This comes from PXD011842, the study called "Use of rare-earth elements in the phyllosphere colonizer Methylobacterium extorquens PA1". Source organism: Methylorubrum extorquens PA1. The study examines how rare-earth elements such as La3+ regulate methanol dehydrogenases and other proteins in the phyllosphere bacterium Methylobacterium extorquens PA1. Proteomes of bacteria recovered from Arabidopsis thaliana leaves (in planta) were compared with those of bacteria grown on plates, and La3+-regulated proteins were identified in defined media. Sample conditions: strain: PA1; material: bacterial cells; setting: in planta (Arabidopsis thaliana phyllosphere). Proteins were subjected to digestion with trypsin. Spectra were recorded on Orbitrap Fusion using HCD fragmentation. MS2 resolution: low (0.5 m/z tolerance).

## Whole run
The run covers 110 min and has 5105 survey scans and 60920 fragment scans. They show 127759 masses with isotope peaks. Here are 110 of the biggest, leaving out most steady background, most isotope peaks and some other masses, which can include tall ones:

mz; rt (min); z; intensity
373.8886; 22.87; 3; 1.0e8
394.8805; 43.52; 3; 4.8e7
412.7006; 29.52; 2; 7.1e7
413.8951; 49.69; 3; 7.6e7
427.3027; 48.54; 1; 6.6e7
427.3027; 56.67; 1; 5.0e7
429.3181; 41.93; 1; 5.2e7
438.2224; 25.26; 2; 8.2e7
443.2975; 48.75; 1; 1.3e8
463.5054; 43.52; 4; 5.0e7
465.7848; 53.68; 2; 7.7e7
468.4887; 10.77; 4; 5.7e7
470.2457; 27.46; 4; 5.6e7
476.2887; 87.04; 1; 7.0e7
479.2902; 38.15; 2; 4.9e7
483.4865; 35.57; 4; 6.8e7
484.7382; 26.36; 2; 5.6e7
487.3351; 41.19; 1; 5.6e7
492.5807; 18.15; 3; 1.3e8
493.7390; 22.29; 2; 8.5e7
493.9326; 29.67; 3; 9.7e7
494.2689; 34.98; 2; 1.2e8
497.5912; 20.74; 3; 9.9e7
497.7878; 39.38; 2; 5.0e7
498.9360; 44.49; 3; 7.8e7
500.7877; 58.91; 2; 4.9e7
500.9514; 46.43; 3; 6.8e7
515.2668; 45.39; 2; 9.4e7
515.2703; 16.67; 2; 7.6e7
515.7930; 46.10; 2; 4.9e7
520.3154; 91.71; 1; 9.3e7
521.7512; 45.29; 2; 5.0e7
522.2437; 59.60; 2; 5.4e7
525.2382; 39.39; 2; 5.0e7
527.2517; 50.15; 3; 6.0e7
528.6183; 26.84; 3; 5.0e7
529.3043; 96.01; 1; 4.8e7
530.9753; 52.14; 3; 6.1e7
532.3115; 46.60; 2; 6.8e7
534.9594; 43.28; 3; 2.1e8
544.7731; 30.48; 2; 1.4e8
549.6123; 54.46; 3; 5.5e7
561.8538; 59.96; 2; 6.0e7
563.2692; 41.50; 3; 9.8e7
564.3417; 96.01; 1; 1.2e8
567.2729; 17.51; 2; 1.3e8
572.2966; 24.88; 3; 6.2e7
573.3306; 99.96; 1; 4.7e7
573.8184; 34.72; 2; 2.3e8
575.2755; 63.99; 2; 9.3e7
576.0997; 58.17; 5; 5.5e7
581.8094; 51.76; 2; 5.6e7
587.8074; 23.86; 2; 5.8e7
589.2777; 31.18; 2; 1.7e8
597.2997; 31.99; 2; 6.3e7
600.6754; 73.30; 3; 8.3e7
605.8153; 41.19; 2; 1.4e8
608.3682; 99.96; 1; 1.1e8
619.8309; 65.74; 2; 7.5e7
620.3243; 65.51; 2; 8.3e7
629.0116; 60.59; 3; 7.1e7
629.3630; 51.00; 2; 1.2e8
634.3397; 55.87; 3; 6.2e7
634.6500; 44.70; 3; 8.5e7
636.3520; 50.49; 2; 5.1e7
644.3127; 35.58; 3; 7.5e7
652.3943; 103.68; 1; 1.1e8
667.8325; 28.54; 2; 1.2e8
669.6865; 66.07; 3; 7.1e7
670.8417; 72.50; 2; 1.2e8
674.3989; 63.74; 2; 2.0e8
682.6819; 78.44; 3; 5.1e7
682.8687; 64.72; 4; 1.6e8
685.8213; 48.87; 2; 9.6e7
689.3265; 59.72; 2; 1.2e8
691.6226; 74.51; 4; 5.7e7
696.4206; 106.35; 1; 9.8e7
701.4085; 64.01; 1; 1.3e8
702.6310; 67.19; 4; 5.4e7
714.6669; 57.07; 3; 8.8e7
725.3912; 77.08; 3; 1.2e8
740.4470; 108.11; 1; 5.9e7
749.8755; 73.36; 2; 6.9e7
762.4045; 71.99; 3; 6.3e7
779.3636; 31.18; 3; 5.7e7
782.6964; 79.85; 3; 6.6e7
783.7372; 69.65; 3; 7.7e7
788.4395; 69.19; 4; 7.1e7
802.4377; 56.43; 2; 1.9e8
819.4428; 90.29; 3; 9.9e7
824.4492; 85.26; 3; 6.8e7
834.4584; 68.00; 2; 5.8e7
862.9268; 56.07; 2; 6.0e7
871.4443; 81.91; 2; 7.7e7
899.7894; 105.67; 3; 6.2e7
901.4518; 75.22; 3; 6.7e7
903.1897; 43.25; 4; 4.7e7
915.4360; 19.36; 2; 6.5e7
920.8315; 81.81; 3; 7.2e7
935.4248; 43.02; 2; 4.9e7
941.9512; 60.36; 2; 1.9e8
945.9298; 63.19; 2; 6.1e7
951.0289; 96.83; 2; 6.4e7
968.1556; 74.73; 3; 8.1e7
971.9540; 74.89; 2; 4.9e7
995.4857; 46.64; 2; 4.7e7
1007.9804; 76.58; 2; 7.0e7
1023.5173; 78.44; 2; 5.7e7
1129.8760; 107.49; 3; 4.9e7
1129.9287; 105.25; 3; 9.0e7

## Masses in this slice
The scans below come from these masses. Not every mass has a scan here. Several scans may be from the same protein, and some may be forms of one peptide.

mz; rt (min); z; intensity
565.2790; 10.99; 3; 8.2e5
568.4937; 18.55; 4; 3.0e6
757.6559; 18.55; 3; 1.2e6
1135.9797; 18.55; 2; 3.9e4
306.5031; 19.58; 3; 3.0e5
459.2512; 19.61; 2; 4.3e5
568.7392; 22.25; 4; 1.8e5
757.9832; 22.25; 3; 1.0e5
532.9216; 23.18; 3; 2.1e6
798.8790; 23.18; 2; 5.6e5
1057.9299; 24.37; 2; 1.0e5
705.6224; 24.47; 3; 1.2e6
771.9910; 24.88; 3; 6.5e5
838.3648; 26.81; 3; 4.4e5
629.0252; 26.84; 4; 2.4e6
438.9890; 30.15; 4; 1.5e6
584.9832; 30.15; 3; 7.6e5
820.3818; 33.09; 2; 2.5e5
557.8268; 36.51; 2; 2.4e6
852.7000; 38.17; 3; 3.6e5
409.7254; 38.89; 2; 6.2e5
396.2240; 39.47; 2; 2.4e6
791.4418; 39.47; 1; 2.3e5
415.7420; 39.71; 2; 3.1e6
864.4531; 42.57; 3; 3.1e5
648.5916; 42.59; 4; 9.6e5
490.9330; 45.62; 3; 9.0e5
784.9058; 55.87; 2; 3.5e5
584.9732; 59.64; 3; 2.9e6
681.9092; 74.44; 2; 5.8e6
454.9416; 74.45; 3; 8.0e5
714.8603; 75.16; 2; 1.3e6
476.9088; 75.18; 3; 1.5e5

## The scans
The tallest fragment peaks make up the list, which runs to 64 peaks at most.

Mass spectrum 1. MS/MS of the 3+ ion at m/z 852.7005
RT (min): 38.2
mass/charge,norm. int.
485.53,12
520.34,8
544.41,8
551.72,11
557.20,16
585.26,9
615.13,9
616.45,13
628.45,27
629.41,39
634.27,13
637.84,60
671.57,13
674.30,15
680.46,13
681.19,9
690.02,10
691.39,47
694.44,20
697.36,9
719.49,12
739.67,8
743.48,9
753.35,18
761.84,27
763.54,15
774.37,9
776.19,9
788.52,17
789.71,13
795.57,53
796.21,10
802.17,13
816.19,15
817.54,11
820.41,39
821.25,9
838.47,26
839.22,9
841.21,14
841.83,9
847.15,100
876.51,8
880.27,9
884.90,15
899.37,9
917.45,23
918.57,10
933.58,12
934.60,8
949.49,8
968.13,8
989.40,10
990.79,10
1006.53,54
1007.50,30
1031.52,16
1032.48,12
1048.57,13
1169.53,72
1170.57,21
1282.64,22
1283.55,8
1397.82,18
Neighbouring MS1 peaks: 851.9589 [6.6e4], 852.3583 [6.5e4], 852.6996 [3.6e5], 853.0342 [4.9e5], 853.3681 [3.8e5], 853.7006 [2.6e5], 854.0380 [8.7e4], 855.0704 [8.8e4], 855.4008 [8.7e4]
Fragment annotation:
| m/z | ion |
|---|---|
| 585.26 | y10++ |
| 628.45 | b5 |
| 634.27 | y5 |
| 637.84 | b10++ |
| 674.30 | y6-NH3 |
| 691.39 | y6 |
| 694.44 | b11++ |
| 763.54 | y13++ |
| 776.19 | b12++ |
| 788.52 | b6 |
| 795.57 | y20+++ or b13-H2O++ |
| 820.41 | y7 |
| 821.25 | y7 13C |
| 847.15 | precursor-H2O+++ |
| 884.90 | y15++ |
| 917.45 | b7 |
| 918.57 | b7 13C |
| 933.58 | b15++ |
| 949.49 | y8 |
| 1006.53 | y9 |
| 1007.50 | y9 13C |
| 1031.52 | b8 |
| 1032.48 | b8 13C |
| 1169.53 | y10 |
| 1170.57 | y10 13C |
| 1282.64 | y11 |
| 1283.55 | y11 13C |
Match: [Carbamyl]-ELRDAC[Carbamidomethyl]ENKDIYGEEGQGNC[Carbamidomethyl]R
Match probability: 0.80

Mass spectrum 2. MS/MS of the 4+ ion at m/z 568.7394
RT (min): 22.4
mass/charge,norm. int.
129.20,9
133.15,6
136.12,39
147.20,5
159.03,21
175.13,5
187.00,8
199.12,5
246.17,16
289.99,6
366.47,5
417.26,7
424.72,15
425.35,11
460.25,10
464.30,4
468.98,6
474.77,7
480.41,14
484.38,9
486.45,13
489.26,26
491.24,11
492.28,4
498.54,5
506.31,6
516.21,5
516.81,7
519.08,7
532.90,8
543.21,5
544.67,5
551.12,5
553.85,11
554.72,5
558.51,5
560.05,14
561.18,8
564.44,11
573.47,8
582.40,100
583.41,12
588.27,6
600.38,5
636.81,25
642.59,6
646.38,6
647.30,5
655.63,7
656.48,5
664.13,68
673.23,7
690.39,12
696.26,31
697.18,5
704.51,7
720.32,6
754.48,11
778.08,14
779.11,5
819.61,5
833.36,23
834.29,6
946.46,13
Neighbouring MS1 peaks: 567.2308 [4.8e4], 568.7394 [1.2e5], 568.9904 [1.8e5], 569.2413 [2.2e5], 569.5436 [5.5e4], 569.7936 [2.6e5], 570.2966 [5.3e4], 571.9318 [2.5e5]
Fragment annotation:
| m/z | ion |
|---|---|
| 136.12 | Y immonium |
| 159.03 | a2 |
| 175.13 | y1 |
| 187.00 | b2 |
| 246.17 | y3++ |
| 424.72 | y7++ |
| 489.26 | y8++ |
| 491.24 | y3 |
| 492.28 | y3 13C |
| 553.85 | y9++ |
| 564.44 | precursor-H2O++++ |
| 573.47 | y10-H2O++ |
| 582.40 | y10++ |
| 588.27 | y4-H2O |
| 664.13 | y11++ |
| 696.26 | y17+++ |
| 720.32 | y12++ |
| 778.08 | y13++ |
| 833.36 | b7 |
| 834.29 | b7 13C |
| 946.46 | b8 |
Match: DAC[Carbamidomethyl]ENKDIYGEEGQGN[Deamidated]C[Carbamidomethyl]RR
Match probability: 0.90
Also possible: DAC[Carbamidomethyl]ENKDIYGEEGQ[Deamidated]GNC[Carbamidomethyl]RR (0.05)
The site of the modification is ambiguous.

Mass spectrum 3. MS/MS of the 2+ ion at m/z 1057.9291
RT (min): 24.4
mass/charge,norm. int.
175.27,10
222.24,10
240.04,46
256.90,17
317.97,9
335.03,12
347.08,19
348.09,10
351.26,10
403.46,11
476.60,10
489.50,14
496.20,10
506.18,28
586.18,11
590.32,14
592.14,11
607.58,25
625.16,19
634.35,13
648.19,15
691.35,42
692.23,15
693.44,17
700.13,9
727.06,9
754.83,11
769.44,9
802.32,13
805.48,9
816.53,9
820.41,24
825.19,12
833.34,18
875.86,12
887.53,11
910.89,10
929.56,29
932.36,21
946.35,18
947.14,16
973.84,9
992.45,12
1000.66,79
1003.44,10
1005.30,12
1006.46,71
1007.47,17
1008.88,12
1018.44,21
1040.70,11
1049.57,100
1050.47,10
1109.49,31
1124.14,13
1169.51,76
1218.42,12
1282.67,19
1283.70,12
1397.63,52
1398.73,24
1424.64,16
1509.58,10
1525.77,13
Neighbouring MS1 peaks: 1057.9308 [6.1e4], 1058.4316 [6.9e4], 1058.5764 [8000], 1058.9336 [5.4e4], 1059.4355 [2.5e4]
Relative to scan 2, the neutral mass is about 157.08 Da lighter. The peaks in common include that scan's b7, b8 and y1.
Fragment annotation:
| m/z | ion |
|---|---|
| 175.27 | y1 |
| 347.08 | b3 |
| 506.18 | y4 |
| 590.32 | b5 |
| 634.35 | y5 |
| 691.35 | y6 |
| 692.23 | y6 13C |
| 802.32 | y7-H2O |
| 805.48 | b14++ or a7 |
| 820.41 | y7 |
| 833.34 | b7 |
| 929.56 | b8-NH3 |
| 932.36 | y8-NH3 |
| 946.35 | b8 |
| 1000.66 | y17++ |
| 1006.46 | y9 |
| 1007.47 | y9 13C |
| 1109.49 | b9 |
| 1169.51 | y10 |
| 1282.67 | y11 |
| 1283.70 | y11 13C |
| 1397.63 | y12 |
| 1398.73 | y12 13C |
| 1424.64 | b12 |
| 1525.77 | y13 |
Match: DAC[Carbamidomethyl]ENKDIYGEEGQGNC[Carbamidomethyl]R
Match probability: 0.99

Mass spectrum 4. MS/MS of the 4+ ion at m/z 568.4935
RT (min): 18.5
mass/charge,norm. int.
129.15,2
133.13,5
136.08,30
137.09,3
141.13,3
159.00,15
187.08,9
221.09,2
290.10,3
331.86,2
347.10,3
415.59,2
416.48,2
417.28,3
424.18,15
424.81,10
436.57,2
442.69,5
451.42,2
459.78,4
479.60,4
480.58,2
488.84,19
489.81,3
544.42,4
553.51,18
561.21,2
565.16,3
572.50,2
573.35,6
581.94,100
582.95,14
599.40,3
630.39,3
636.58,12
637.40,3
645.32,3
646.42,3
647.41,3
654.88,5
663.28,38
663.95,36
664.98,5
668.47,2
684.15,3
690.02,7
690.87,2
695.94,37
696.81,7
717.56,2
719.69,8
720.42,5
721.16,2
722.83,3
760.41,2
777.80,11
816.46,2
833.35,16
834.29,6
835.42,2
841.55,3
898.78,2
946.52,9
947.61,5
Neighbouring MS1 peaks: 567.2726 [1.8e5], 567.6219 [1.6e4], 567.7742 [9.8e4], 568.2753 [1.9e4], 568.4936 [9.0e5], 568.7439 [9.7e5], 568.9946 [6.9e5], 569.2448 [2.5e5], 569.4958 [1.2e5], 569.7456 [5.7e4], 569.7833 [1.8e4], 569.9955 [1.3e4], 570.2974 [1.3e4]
Relative to scan 2, this peptide measures about 0.98 Da lighter. Recurring here: scan 2's b2, b7, b8, y8++, y9++, y10++, y13++ and y17+++.
Fragment annotation:
| m/z | ion |
|---|---|
| 136.08 | Y immonium |
| 159.00 | a2 |
| 187.08 | b2 |
| 347.10 | b3 |
| 424.18 | y7++ |
| 488.84 | y8++ |
| 553.51 | y9++ |
| 581.94 | y10++ |
| 636.58 | y16-H2O+++ |
| 645.32 | y5-NH3 |
| 663.28 | y11++ |
| 695.94 | y17+++ |
| 777.80 | y13++ |
| 833.35 | b7 |
| 834.29 | b7 13C |
| 841.55 | y14++ |
| 946.52 | b8 |
| 947.61 | b8 13C |
Match: DAC[Carbamidomethyl]ENKDIYGEEGQGNC[Carbamidomethyl]RR
Match probability: 0.99

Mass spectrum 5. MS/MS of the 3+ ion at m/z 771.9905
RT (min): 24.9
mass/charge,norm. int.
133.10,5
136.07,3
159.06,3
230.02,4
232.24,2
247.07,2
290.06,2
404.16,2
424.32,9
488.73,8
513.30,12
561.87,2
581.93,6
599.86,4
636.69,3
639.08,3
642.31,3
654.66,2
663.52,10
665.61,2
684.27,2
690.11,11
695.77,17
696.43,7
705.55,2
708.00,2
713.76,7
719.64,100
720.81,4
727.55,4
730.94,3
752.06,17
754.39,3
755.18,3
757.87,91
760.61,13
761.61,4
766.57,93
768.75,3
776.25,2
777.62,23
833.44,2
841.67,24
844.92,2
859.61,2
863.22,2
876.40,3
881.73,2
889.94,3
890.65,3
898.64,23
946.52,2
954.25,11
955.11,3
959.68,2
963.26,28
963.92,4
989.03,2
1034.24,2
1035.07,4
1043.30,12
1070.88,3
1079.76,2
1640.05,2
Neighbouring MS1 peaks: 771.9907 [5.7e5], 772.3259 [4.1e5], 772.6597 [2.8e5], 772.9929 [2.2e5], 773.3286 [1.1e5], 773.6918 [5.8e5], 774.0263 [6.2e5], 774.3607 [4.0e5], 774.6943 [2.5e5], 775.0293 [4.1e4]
Relative to scan 4, the neutral mass is about 43.00 Da heavier. Shared peaks include scan 4's y7++, y8++, y10++, y11++, y13++, y14++ and y17+++. Moved by the same mass: that scan's b2 to 230.02, b7 to 876.40.
Fragment annotation:
| m/z | ion |
|---|---|
| 136.07 | Y immonium |
| 159.06 | b1 |
| 230.02 | b2 |
| 424.32 | y7++ |
| 488.73 | y8++ |
| 581.93 | y10++ |
| 663.52 | y11++ |
| 690.11 | y17-NH3+++ or y17-H2O+++ |
| 695.77 | y17+++ |
| 719.64 | y18+++ or y12++ |
| 777.62 | y13++ |
| 841.67 | y14++ |
| 876.40 | b7 |
| 898.64 | y15++ |
| 954.25 | y16-H2O++ or y16-NH3++ |
| 963.26 | y16++ |
| 1043.30 | y17++ |
Match: [Carbamyl]-DAC[Carbamidomethyl]ENKDIYGEEGQGNC[Carbamidomethyl]RR
Match probability: 0.85

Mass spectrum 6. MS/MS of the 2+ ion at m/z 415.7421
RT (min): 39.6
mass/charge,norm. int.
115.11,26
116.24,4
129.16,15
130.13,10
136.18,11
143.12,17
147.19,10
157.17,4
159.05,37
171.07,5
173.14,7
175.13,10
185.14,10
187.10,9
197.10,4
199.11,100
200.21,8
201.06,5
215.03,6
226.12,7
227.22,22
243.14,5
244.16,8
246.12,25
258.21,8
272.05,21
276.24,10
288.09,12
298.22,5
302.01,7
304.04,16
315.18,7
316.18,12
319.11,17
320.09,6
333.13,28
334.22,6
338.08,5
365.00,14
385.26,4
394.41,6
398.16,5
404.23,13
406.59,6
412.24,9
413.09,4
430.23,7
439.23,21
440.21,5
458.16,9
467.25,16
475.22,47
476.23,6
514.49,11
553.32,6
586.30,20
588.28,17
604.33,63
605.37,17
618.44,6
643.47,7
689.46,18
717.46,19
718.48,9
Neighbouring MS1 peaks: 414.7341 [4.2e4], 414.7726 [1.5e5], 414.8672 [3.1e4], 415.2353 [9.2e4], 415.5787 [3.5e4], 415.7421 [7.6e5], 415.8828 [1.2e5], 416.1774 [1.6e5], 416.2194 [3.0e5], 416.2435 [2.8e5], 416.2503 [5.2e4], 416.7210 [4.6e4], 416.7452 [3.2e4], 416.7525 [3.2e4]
Fragment annotation:
| m/z | ion |
|---|---|
| 129.16 | y1-H2O |
| 147.19 | y1 |
| 159.05 | W immonium |
| 199.11 | a2 |
| 227.22 | b2 |
| 315.18 | y2-H2O |
| 316.18 | y2-NH3 |
| 333.13 | y2 |
| 404.23 | y3 |
| 475.22 | y4 |
| 476.23 | y4 13C |
| 586.30 | y5-H2O |
| 604.33 | y5 |
| 605.37 | y5 13C |
| 717.46 | y6 |
| 718.48 | y6 13C |
Match: IIEAAWK
Match probability: 0.99

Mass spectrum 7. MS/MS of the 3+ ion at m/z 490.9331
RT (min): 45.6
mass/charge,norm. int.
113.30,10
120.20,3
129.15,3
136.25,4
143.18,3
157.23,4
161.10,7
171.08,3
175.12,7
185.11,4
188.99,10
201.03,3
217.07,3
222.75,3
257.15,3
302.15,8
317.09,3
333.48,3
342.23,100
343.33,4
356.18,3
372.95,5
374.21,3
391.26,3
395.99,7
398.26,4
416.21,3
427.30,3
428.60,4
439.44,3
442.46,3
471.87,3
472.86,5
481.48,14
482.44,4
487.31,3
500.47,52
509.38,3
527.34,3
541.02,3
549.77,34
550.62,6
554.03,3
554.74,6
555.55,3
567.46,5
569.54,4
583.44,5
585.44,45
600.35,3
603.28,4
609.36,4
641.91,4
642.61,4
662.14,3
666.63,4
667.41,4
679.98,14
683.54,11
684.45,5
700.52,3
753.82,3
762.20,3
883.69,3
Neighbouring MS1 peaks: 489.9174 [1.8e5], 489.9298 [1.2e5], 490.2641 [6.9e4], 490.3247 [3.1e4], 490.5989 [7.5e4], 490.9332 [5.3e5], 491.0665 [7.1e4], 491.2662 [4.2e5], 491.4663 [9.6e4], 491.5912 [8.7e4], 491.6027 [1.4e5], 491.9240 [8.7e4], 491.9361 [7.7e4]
Fragment annotation:
| m/z | ion |
|---|---|
| 161.10 | a2 |
| 175.12 | y1 |
| 188.99 | b2 |
| 302.15 | b3 |
| 342.23 | y6++ |
| 500.47 | y10++ |
| 549.77 | y11++ |
| 585.44 | y12++ |
| 641.91 | y13++ |
| 683.54 | y6 |
| 684.45 | y6 13C |
Match: GMIAVGSGDPLAARR
Match probability: 0.99

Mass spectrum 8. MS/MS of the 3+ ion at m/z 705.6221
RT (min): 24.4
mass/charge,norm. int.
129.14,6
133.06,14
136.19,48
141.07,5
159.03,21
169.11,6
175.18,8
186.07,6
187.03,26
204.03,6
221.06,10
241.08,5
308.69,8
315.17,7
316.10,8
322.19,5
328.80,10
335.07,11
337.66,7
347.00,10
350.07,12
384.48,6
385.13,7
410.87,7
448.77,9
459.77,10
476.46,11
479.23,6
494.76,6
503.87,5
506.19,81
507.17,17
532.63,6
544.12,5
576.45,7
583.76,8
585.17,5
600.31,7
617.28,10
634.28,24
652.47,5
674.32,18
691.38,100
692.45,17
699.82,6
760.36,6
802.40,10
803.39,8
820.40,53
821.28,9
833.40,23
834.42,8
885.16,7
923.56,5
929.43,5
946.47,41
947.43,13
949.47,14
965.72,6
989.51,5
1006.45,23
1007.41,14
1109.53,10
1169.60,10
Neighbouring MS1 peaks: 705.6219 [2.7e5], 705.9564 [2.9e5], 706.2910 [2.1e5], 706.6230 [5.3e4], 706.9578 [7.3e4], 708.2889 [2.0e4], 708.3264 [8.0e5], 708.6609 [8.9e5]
The same neutral mass as scan 3, in a different charge state and at about the same time. Recurring here: scan 3's b9, y1, y4, y5, y6, y7, y9 and y10.
Fragment annotation:
| m/z | ion |
|---|---|
| 136.19 | Y immonium |
| 169.11 | b2-H2O |
| 175.18 | y1 |
| 187.03 | b2 |
| 410.87 | y7++ |
| 494.76 | y9-H2O++ |
| 503.87 | y9++ |
| 506.19 | y4 |
| 507.17 | y4 13C |
| 576.45 | y10-H2O++ |
| 583.76 | b10++ |
| 617.28 | y5-NH3 |
| 634.28 | y5 |
| 674.32 | y6-NH3 |
| 691.38 | y6 |
| 692.45 | y6 13C |
| 802.40 | y7-H2O |
| 820.40 | y7 |
| 821.28 | y7 13C |
| 833.40 | b7 |
| 834.42 | b7 13C |
| 885.16 | y15++ |
| 929.43 | b8-NH3 |
| 946.47 | b8 |
| 947.43 | b8 13C |
| 949.47 | y8 |
| 989.51 | y9-NH3 |
| 1006.45 | y9 |
| 1007.41 | y9 13C |
| 1109.53 | b9 |
| 1169.60 | y10 |
Match: DAC[Carbamidomethyl]ENKDIYGEEGQGNC[Carbamidomethyl]R
Match probability: 0.99

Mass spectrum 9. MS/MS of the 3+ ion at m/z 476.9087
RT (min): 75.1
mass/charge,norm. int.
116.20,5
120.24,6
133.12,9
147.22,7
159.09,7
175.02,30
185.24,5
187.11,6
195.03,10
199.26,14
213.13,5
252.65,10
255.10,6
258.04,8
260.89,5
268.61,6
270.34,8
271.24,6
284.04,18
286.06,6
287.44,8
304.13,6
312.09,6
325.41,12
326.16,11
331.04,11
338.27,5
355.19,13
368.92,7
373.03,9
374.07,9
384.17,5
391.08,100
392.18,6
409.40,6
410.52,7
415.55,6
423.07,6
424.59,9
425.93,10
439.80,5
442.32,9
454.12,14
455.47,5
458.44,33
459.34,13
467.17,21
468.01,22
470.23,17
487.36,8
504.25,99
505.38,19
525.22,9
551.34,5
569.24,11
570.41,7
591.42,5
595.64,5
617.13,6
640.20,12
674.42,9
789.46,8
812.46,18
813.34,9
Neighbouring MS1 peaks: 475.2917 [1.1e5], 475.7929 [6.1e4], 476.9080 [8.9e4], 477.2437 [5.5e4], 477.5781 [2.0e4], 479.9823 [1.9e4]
Fragment annotation:
| m/z | ion |
|---|---|
| 159.09 | W immonium |
| 175.02 | y1 |
| 195.03 | b2-H2O |
| 213.13 | b2 |
| 252.65 | y4++ |
| 284.04 | b3 |
| 286.06 | y2-H2O |
| 304.13 | y2 |
| 391.08 | y3 |
| 392.18 | y3 13C |
| 470.23 | b4 |
| 504.25 | y4 |
| 505.38 | y4 13C |
| 569.24 | b5 |
| 640.20 | b6 |
| 674.42 | y6 |
| 789.46 | y7 |
| 812.46 | b8 |
| 813.34 | b8 13C |
Match: DPAWVADGIISER
Match probability: 0.99

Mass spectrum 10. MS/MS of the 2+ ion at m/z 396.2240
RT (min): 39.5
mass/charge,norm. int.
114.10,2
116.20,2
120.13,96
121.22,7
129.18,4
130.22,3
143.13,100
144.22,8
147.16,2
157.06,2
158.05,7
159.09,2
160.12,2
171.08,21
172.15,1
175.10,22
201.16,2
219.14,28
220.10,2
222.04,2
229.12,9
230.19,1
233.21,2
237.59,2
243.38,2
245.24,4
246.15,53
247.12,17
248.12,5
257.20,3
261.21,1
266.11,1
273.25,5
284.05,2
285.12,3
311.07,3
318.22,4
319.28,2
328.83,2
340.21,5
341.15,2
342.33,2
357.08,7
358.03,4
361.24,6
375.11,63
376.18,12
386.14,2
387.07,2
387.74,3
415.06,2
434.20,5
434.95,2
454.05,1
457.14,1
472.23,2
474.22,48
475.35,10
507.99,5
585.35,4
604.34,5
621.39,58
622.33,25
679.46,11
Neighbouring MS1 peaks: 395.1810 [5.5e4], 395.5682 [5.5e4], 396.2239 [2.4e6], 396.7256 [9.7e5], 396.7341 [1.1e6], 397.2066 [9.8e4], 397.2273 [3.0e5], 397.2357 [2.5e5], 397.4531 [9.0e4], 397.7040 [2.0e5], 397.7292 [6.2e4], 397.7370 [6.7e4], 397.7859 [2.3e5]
Fragment annotation:
| m/z | ion |
|---|---|
| 120.13 | F immonium |
| 143.13 | a2 |
| 157.06 | y1-H2O |
| 158.05 | y1-NH3 |
| 171.08 | b2 |
| 175.10 | y1 |
| 229.12 | y2-NH3 |
| 246.15 | y2 |
| 318.22 | b3 |
| 375.11 | y3 |
| 376.18 | y3 13C |
| 474.22 | y4 |
| 475.35 | y4 13C |
| 604.34 | y5-NH3 |
| 621.39 | y5 |
| 622.33 | y5 13C |
Match: GLFVEAR
Match probability: 0.99

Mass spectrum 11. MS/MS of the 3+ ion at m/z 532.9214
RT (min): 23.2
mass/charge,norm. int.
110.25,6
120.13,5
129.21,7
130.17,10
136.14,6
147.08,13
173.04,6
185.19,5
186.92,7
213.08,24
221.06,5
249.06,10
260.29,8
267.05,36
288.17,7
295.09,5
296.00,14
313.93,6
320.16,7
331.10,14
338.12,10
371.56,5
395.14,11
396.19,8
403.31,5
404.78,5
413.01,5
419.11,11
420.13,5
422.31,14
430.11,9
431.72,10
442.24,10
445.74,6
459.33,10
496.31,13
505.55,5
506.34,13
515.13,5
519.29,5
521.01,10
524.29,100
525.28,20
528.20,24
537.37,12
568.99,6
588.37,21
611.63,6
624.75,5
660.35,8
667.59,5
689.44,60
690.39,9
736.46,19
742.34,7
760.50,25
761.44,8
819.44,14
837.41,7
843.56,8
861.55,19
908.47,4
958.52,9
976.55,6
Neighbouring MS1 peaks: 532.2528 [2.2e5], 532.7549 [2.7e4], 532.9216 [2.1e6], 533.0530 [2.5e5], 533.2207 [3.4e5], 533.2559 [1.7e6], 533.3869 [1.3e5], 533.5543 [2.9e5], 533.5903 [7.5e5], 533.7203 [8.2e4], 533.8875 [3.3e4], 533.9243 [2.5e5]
Fragment annotation:
| m/z | ion |
|---|---|
| 129.21 | y1-H2O |
| 130.17 | y1-NH3 |
| 147.08 | y1 |
| 249.06 | b2-H2O |
| 260.29 | y2 |
| 267.05 | b2 |
| 320.16 | b3-H2O |
| 331.10 | y3 |
| 338.12 | b3 |
| 395.14 | b4 |
| 419.11 | b8++ |
| 422.31 | y8-H2O++ |
| 431.72 | y8++ |
| 442.24 | y4-NH3 |
| 459.33 | y4 |
| 496.31 | b10-H2O++ or a5 |
| 506.34 | b5-H2O |
| 524.29 | b5 |
| 525.28 | b5 13C |
| 537.37 | y10++ |
| 588.37 | y5 |
| 689.44 | y6 |
| 690.39 | y6 13C |
| 736.46 | b7 |
| 760.50 | y7 |
| 761.44 | y7 13C |
| 819.44 | b8-H2O |
| 837.41 | b8 |
| 861.55 | y8 |
| 908.47 | b9 |
| 958.52 | y9-H2O |
| 976.55 | y9 |
Match: HEAGEPDTATEQALK
Match probability: 0.99

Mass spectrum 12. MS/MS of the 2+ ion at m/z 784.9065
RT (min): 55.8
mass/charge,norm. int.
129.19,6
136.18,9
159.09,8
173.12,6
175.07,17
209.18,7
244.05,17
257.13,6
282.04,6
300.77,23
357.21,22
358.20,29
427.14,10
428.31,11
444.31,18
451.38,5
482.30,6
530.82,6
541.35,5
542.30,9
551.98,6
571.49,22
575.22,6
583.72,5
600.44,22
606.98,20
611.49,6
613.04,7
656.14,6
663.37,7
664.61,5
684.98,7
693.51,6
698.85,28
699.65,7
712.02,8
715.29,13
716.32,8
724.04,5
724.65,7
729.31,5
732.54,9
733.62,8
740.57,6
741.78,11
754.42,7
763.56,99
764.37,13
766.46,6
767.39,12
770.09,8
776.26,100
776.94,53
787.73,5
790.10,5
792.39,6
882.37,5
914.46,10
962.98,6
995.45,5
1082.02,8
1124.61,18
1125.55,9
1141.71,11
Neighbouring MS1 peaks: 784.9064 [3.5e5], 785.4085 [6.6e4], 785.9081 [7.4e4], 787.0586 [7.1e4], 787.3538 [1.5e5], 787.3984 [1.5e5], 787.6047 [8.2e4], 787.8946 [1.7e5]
Fragment annotation:
| m/z | ion |
|---|---|
| 173.12 | b1 |
| 175.07 | y1 |
| 244.05 | b2 |
| 357.21 | b3 |
| 427.14 | y4-NH3 |
| 428.31 | b4 |
| 444.31 | y4 |
| 571.49 | y10++ |
| 600.44 | y5 |
| 606.98 | y11++ |
| 663.37 | y12++ |
| 698.85 | y13++ |
| 715.29 | y6 |
| 776.26 | precursor-H2O++ |
| 914.46 | y8-NH3 |
| 1124.61 | y10-NH3 |
| 1141.71 | y10 |
Match: [Carbamyl]-EALAPLTDDRPTAR
Match probability: 0.90

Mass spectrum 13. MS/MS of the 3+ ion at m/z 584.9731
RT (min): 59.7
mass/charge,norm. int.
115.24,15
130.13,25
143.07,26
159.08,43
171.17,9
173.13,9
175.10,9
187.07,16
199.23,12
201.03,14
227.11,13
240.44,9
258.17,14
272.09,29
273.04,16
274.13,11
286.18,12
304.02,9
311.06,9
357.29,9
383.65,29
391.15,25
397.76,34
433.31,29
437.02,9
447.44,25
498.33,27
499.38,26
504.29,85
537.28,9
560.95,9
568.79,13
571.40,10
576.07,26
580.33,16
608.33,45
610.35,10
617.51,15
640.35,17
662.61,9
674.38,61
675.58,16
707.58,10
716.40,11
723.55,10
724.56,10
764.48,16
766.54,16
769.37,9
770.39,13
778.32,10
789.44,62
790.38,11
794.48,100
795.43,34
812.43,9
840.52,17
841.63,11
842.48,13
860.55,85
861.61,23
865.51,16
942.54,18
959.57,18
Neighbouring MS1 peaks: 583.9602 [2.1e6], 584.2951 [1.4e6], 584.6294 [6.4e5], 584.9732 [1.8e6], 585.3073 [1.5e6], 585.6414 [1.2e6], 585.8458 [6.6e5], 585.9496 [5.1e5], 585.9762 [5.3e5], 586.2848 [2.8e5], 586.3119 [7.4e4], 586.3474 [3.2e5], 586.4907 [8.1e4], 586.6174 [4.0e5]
Compared with scan 9, the neutral mass is about 324.19 Da heavier. Shared peaks include that scan's y1, y3, y4, y6 and y7. Moved by the same mass: that scan's b2 to 537.28 (b5 here), b3 to 608.33 (b6 here), b4 to 794.48 (b7 here).
Fragment annotation:
| m/z | ion |
|---|---|
| 159.08 | W immonium |
| 175.10 | y1 |
| 286.18 | y2-H2O |
| 391.15 | y3 |
| 397.76 | b7++ |
| 447.44 | b8++ |
| 504.29 | y4 |
| 537.28 | b5 |
| 568.79 | b11++ |
| 580.33 | a6 |
| 608.33 | b6 |
| 617.51 | y5 |
| 674.38 | y6 |
| 675.58 | y6 13C |
| 716.40 | b14-H2O++ |
| 789.44 | y7 |
| 790.38 | y7 13C |
| 794.48 | b7 |
| 795.43 | b7 13C |
| 860.55 | y8 |
| 861.61 | y8 13C |
| 942.54 | y9-NH3 |
| 959.57 | y9 |
Match: APRDPAWVADGIISER
Match probability: 0.99

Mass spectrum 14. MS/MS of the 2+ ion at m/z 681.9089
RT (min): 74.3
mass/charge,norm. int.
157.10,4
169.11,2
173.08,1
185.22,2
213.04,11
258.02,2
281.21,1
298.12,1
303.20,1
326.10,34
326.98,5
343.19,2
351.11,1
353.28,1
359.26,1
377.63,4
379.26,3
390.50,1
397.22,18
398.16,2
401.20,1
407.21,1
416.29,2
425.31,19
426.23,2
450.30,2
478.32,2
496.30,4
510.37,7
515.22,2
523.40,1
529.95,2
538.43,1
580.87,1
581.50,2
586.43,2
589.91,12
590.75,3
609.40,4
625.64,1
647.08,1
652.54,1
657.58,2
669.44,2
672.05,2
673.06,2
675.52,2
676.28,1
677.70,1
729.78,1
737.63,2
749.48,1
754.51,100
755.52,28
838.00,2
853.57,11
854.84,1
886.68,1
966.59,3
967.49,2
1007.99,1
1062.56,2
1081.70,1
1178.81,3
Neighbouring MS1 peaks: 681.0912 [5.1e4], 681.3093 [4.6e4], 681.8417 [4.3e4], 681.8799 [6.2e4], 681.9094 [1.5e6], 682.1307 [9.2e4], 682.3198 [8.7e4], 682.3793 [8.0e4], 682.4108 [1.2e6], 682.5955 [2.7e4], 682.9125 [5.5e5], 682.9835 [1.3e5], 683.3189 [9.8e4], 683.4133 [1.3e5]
Fragment annotation:
| m/z | ion |
|---|---|
| 185.22 | b2 |
| 379.26 | b4-H2O |
| 397.22 | b4 |
| 398.16 | b4 13C |
| 510.37 | b5 |
| 586.43 | y6 |
| 589.91 | y12++ |
| 609.40 | b6 |
| 657.58 | y7 |
| 754.51 | y8 |
| 755.52 | y8 13C |
| 853.57 | y9 |
| 966.59 | y10 |
| 967.49 | y10 13C |
| 1178.81 | y12 |
Match: LAPDLVPAAVIAGR
Match probability: 0.99

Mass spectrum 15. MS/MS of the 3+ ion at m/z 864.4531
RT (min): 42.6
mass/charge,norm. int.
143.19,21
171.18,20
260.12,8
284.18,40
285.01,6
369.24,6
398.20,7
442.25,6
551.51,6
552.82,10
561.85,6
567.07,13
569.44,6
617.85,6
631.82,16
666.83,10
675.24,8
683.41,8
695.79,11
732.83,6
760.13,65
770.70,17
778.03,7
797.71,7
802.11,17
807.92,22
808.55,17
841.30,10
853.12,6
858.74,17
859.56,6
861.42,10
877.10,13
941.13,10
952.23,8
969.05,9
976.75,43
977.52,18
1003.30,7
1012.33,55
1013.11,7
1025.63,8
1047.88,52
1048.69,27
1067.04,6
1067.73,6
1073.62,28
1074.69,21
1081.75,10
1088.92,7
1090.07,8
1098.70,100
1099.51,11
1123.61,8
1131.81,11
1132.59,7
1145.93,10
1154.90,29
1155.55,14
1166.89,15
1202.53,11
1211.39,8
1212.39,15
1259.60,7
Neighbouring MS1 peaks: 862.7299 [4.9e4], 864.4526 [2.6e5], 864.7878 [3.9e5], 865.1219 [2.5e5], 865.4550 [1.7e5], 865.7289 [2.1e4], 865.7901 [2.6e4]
Fragment annotation:
| m/z | ion |
|---|---|
| 143.19 | a2 |
| 171.18 | b2 |
| 260.12 | y2 |
| 284.18 | b3 |
| 369.24 | a4 |
| 442.25 | y4-NH3 |
| 551.51 | b6-H2O |
| 567.07 | b11++ |
| 569.44 | b6 |
| 631.82 | b12++ |
| 666.83 | b13++ |
| 675.24 | y19+++ |
| 683.41 | a8 |
| 695.79 | b14++ |
| 760.13 | b15++ |
| 808.55 | b16++ |
| 858.74 | precursor-H2O+++ |
| 861.42 | y8 |
| 877.10 | y16++ |
| 941.13 | y17++ |
| 952.23 | b19++ |
| 976.75 | y18++ or y9 |
| 1012.33 | y19++ |
| 1047.88 | y20++ |
| 1067.04 | b21++ |
| 1073.62 | y10 |
| 1074.69 | y10 13C |
| 1154.90 | y22++ |
| 1166.89 | b23++ |
| 1202.53 | y11 |
| 1211.39 | y23++ |
| 1259.60 | y12 |
Match: AVLLTAAAQRHEAGEPDTATEQALK
Match probability: 0.99

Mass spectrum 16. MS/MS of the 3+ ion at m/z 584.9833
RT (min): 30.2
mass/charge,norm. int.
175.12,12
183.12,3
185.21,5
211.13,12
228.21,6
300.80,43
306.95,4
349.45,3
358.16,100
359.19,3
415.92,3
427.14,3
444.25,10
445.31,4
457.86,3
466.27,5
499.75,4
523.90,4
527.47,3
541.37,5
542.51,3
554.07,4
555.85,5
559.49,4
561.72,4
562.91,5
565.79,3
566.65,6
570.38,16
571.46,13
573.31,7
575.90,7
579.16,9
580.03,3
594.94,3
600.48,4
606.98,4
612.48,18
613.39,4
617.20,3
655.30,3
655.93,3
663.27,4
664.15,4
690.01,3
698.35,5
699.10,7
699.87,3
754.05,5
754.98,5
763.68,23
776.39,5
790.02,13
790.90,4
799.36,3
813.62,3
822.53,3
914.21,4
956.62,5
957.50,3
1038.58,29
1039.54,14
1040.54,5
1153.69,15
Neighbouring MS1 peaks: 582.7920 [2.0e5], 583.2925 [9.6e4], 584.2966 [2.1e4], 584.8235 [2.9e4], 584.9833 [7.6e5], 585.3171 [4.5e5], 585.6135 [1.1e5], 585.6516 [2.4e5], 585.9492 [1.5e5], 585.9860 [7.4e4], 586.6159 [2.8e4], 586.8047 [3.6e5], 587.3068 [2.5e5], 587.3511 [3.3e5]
Compared with scan 12, the neutral mass is about 184.13 Da heavier. Recurring here: scan 12's y1, y4, y5, y11++ and y13++. Shifted by that mass: that scan's b3 to 541.37 (b5 here), b4 to 612.48 (b6 here).
Fragment annotation:
| m/z | ion |
|---|---|
| 175.12 | y1 |
| 211.13 | b2-NH3 |
| 300.80 | y5++ |
| 358.16 | y6++ |
| 444.25 | y4 |
| 541.37 | b5 |
| 579.16 | precursor-H2O+++ |
| 600.48 | y5 |
| 606.98 | y11++ |
| 612.48 | b6 |
| 613.39 | b6 13C |
| 699.10 | y13++ |
| 763.68 | y14++ |
| 790.02 | b15++ |
| 822.53 | b8 |
| 1038.58 | b10 |
| 1039.54 | b10 13C |
| 1153.69 | b11 |
Match: AREALAPLTDDRPTAR
Match probability: 0.99

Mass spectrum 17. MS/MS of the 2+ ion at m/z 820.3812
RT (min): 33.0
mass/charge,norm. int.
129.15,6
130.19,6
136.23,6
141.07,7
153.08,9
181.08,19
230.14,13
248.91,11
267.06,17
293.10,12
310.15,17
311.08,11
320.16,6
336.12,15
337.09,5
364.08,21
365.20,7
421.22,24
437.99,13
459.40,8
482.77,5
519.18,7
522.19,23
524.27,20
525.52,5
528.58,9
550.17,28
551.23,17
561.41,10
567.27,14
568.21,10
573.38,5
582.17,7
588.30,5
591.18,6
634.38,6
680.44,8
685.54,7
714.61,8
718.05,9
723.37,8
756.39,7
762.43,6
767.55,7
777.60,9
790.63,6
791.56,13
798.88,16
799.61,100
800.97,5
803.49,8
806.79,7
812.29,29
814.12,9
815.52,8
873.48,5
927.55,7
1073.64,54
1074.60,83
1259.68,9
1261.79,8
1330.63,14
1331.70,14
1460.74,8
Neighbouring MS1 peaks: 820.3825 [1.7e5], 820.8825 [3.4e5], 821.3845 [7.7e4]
Relative to scan 11, the neutral mass is about 43.01 Da heavier. Shared peaks include that scan's y4 and y5. Shifted by that mass: that scan's b2 to 310.15, b5 to 567.27.
Fragment annotation:
| m/z | ion |
|---|---|
| 129.15 | y1-H2O |
| 130.19 | y1-NH3 |
| 153.08 | a1 |
| 181.08 | b1 |
| 293.10 | b2-NH3 |
| 310.15 | b2 |
| 421.22 | b4-NH3 |
| 459.40 | y4 |
| 550.17 | b5-NH3 |
| 567.27 | b5 |
| 588.30 | y5 |
| 1073.64 | y10 |
| 1259.68 | y12 |
| 1330.63 | y13 |
| 1331.70 | y13 13C |
Match: [Carbamyl]-HEAGEPDTATEQALK
Match probability: 0.90

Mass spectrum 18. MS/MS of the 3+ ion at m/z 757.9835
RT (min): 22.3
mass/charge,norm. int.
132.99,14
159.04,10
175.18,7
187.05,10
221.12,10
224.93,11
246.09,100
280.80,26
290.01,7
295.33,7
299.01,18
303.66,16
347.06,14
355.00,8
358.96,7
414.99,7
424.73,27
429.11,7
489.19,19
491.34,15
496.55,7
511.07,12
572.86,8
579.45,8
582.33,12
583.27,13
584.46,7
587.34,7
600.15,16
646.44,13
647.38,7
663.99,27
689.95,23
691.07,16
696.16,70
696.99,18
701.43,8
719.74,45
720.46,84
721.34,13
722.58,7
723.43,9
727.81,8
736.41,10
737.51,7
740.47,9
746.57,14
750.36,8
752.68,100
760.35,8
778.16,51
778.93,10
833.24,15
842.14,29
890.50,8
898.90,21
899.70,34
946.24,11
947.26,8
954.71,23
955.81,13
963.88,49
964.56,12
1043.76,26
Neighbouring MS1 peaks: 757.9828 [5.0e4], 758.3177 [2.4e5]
The same neutral mass as scan 2, at another charge and at about the same time. Recurring here: scan 2's y3++, y7++, y8++, y10++, y11++, y12++, y13++ and y17+++.
Fragment annotation:
| m/z | ion |
|---|---|
| 159.04 | a2 |
| 175.18 | y1 |
| 187.05 | b2 |
| 246.09 | y3++ |
| 303.66 | y4++ |
| 347.06 | b3 |
| 424.73 | y7++ |
| 489.19 | y8++ |
| 491.34 | y3 |
| 582.33 | y10++ |
| 663.99 | y11++ |
| 696.16 | y17+++ |
| 719.74 | y18+++ |
| 720.46 | y12++ |
| 778.16 | y13++ |
| 833.24 | b7 |
| 842.14 | y14++ |
| 898.90 | y15++ |
| 946.24 | b8 |
| 947.26 | b8 13C |
| 963.88 | y16++ |
| 1043.76 | y17++ |
Match: DAC[Carbamidomethyl]ENKDIYGEEGQGN[Deamidated]C[Carbamidomethyl]RR
Match probability: 0.98

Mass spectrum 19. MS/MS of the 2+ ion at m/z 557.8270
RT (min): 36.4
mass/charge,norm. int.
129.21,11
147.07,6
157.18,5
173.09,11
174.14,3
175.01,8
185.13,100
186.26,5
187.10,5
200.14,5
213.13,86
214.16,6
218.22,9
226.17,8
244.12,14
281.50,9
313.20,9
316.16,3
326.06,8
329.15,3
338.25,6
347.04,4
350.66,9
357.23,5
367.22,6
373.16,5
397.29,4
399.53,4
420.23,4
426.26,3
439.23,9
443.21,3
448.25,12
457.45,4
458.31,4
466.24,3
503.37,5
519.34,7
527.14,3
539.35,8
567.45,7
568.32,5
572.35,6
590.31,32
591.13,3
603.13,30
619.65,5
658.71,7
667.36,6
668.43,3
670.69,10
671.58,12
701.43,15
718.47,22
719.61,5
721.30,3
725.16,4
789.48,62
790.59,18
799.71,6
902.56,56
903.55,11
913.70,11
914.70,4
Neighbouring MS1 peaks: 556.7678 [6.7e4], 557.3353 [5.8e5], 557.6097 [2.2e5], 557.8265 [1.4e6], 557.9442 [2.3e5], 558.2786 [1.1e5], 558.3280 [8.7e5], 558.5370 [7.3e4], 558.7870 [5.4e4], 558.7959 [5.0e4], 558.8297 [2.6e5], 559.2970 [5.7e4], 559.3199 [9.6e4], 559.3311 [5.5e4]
Fragment annotation:
| m/z | ion |
|---|---|
| 129.21 | y1-H2O |
| 147.07 | y1 |
| 185.13 | a2 |
| 200.14 | y2-H2O |
| 213.13 | b2 |
| 218.22 | y2 |
| 329.15 | y3-H2O |
| 397.29 | b4 |
| 448.25 | y4 |
| 519.34 | y5 |
| 572.35 | y6-H2O |
| 590.31 | y6 |
| 591.13 | y6 13C |
| 667.36 | b7 |
| 668.43 | b7 13C |
| 701.43 | y7-NH3 |
| 718.47 | y7 |
| 719.61 | y7 13C |
| 789.48 | y8 |
| 790.59 | y8 13C |
| 902.56 | y9 |
| 903.55 | y9 13C |
Match: LVIAQAATEAK
Match probability: 0.99

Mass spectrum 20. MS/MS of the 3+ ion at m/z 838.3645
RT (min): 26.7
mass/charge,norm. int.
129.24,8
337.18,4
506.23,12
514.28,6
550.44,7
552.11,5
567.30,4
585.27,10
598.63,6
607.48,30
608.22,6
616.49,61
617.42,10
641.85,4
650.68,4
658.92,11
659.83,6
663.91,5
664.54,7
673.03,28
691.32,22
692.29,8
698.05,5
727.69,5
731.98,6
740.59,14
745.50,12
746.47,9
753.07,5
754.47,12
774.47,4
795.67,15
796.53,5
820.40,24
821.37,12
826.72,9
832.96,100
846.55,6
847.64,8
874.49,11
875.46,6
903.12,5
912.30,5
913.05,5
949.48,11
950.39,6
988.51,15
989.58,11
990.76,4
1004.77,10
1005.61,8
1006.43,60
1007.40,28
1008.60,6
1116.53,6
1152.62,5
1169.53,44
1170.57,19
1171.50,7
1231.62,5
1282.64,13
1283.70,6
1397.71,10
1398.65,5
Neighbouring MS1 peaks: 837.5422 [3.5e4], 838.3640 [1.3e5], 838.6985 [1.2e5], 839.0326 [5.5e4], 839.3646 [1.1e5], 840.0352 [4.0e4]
Relative to scan 8, this peptide measures about 398.23 Da heavier. Recurring here: that scan's y4, y6, y7, y8, y9 and y10. Moved by the same mass: scan 8's b7 to 1231.62 (b10 here).
Fragment annotation:
| m/z | ion |
|---|---|
| 506.23 | y4 |
| 514.28 | b4 |
| 567.30 | b5-H2O |
| 585.27 | b5 or y10++ |
| 607.48 | b10-H2O++ |
| 616.49 | b10++ |
| 641.85 | y11++ |
| 663.91 | b11-H2O++ |
| 673.03 | b11++ |
| 691.32 | y6 |
| 692.29 | y6 13C |
| 745.50 | b6 or b12-H2O++ |
| 754.47 | b12++ or y13-H2O++ |
| 795.67 | y20+++ |
| 820.40 | y7 |
| 821.37 | y7 13C |
| 847.64 | b14++ |
| 874.49 | b7 |
| 875.46 | b7 13C |
| 903.12 | b15-H2O++ |
| 949.48 | y8 |
| 950.39 | y8 13C |
| 988.51 | b8 |
| 989.58 | b8 13C |
| 1004.77 | b17++ |
| 1006.43 | y9 |
| 1007.40 | y9 13C |
| 1116.53 | b9 |
| 1169.53 | y10 |
| 1170.57 | y10 13C |
| 1231.62 | b10 |
| 1282.64 | y11 |
| 1283.70 | y11 13C |
| 1397.71 | y12 |
| 1398.65 | y12 13C |
Match: ELRDAC[Carbamidomethyl]ENKDIYGEEGQGNC[Carbamidomethyl]R
Match probability: 0.99

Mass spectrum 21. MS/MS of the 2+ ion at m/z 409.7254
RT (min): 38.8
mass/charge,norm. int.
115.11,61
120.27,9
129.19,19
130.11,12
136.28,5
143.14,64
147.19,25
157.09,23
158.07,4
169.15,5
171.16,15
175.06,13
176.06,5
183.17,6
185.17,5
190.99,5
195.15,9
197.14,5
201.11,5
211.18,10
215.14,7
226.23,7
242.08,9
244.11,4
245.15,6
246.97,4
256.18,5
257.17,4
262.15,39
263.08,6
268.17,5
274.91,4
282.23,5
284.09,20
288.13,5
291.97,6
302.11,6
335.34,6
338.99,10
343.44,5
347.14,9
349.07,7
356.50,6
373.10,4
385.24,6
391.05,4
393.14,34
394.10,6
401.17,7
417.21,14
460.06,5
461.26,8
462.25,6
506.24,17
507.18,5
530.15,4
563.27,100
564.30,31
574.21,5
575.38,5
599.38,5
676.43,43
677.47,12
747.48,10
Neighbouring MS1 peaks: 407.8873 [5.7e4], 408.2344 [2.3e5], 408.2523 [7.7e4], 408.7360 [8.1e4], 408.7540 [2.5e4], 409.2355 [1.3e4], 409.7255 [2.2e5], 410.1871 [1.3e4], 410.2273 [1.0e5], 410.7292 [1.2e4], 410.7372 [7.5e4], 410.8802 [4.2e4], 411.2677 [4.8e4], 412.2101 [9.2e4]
Fragment annotation:
| m/z | ion |
|---|---|
| 115.11 | a2 |
| 129.19 | y1-H2O |
| 143.14 | b2 |
| 147.19 | y1 |
| 256.18 | b3 |
| 262.15 | y2 |
| 338.99 | y6++ |
| 393.14 | y3 |
| 394.10 | y3 13C |
| 506.24 | y4 |
| 507.18 | y4 13C |
| 563.27 | y5 |
| 564.30 | y5 13C |
| 676.43 | y6 |
| 677.47 | y6 13C |
| 747.48 | y7 |
Match: AALGLMDK
Match probability: 0.99

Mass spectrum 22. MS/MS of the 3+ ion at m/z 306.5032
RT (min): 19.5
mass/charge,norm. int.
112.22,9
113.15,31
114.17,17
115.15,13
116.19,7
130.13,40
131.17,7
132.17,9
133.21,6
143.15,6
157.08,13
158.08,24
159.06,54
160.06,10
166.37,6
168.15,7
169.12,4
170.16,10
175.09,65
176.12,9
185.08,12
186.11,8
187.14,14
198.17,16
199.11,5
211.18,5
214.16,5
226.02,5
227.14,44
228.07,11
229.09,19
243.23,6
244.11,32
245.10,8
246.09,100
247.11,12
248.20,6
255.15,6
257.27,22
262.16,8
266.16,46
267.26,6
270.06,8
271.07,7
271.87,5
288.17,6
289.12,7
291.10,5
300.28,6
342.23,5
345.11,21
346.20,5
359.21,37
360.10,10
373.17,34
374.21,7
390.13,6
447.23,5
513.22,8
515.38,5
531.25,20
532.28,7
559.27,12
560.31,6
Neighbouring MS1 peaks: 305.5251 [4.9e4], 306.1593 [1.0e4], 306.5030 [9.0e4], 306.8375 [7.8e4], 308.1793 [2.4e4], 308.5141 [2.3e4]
Fragment annotation:
| m/z | ion |
|---|---|
| 157.08 | y1-H2O |
| 158.08 | y1-NH3 |
| 159.06 | W immonium |
| 175.09 | y1 |
| 187.14 | b3++ |
| 227.14 | b2-NH3 |
| 229.09 | y2-NH3 |
| 244.11 | b2 |
| 246.09 | y2 |
| 342.23 | y3-NH3 |
| 345.11 | a3 |
| 359.21 | y3 |
| 360.10 | y3 13C |
| 373.17 | b3 |
| 374.21 | b3 13C |
| 559.27 | b4 |
| 560.31 | b4 13C |
Match: SREWLAR
Match probability: 0.95

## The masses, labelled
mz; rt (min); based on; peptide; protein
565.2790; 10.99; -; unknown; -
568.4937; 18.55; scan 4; DAC[Carbamidomethyl]ENKDIYGEEGQGNC[Carbamidomethyl]RR; Uncharacterized protein (A0A1S1P5I4)
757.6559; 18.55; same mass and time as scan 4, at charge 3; DAC[Carbamidomethyl]ENKDIYGEEGQGNC[Carbamidomethyl]RR; Uncharacterized protein (A0A1S1P5I4)
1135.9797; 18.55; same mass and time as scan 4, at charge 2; DAC[Carbamidomethyl]ENKDIYGEEGQGNC[Carbamidomethyl]RR; Uncharacterized protein (A0A1S1P5I4)
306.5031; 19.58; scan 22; SREWLAR; HemY domain protein (B7KZD8)
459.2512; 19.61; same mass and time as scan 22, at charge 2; SREWLAR; HemY domain protein (B7KZD8)
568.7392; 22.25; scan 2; DAC[Carbamidomethyl]ENKDIYGEEGQGN[Deamidated]C[Carbamidomethyl]RR (site uncertain); Uncharacterized protein (A0A1S1P5I4)
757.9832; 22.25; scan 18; DAC[Carbamidomethyl]ENKDIYGEEGQGN[Deamidated]C[Carbamidomethyl]RR; Uncharacterized protein (A0A1S1P5I4)
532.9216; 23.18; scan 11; HEAGEPDTATEQALK; HemY domain protein (B7KZD8)
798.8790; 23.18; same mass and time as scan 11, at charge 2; HEAGEPDTATEQALK; HemY domain protein (B7KZD8)
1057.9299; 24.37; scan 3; DAC[Carbamidomethyl]ENKDIYGEEGQGNC[Carbamidomethyl]R; Uncharacterized protein (A0A1S1P5I4)
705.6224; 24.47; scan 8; DAC[Carbamidomethyl]ENKDIYGEEGQGNC[Carbamidomethyl]R; Uncharacterized protein (A0A1S1P5I4)
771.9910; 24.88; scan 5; [Carbamyl]-DAC[Carbamidomethyl]ENKDIYGEEGQGNC[Carbamidomethyl]RR; Uncharacterized protein (A0A1S1P5I4)
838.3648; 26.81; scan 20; ELRDAC[Carbamidomethyl]ENKDIYGEEGQGNC[Carbamidomethyl]R; Uncharacterized protein (A0A1S1P5I4)
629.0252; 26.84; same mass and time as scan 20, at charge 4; ELRDAC[Carbamidomethyl]ENKDIYGEEGQGNC[Carbamidomethyl]R; Uncharacterized protein (A0A1S1P5I4)
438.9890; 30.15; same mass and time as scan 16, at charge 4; AREALAPLTDDRPTAR; HemY domain protein (B7KZD8)
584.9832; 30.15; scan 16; AREALAPLTDDRPTAR; HemY domain protein (B7KZD8)
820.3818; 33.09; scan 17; [Carbamyl]-HEAGEPDTATEQALK; HemY domain protein (B7KZD8)
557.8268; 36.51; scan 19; LVIAQAATEAK; HemY domain protein (B7KZD8)
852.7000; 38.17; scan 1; [Carbamyl]-ELRDAC[Carbamidomethyl]ENKDIYGEEGQGNC[Carbamidomethyl]R (uncertain); Uncharacterized protein (A0A1S1P5I4), if the peptide is right
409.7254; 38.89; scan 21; AALGLMDK; HemY domain protein (B7KZD8)
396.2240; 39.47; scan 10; GLFVEAR; HemY domain protein (B7KZD8)
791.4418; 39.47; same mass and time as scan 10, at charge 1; GLFVEAR; HemY domain protein (B7KZD8)
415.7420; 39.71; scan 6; IIEAAWK; HemY domain protein (B7KZD8)
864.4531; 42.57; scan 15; AVLLTAAAQRHEAGEPDTATEQALK; HemY domain protein (B7KZD8)
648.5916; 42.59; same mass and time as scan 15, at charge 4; AVLLTAAAQRHEAGEPDTATEQALK; HemY domain protein (B7KZD8)
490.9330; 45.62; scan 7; GMIAVGSGDPLAARR; HemY domain protein (B7KZD8)
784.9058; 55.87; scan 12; [Carbamyl]-EALAPLTDDRPTAR; HemY domain protein (B7KZD8)
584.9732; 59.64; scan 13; APRDPAWVADGIISER; HemY domain protein (B7KZD8)
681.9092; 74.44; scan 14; LAPDLVPAAVIAGR; HemY domain protein (B7KZD8)
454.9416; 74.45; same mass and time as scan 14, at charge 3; LAPDLVPAAVIAGR; HemY domain protein (B7KZD8)
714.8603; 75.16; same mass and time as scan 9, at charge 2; DPAWVADGIISER; HemY domain protein (B7KZD8)
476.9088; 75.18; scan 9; DPAWVADGIISER; HemY domain protein (B7KZD8)

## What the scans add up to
- Scans 2, 3, 4, 5, 8, 18 and 20: 3 peptides of Uncharacterized protein (BK022_09030, A0A1S1P5I4, Methylorubrum extorquens). These scans cover residues 56-77 of its 83 residues. Scan 1 may belong here too.
- Scans 6, 7, 9, 10, 11, 12, 13, 14, 15, 16, 17, 19, 21 and 22: 13 peptides of HemY domain protein (Mchl_0749, B7KZD8, Methylorubrum extorquens). These scans cover residues 91-105, 157-163, 213-220, 228-252, 256-269, 283-289, 331-341, 346-361, 381-387 and 391-406 of its 511 residues.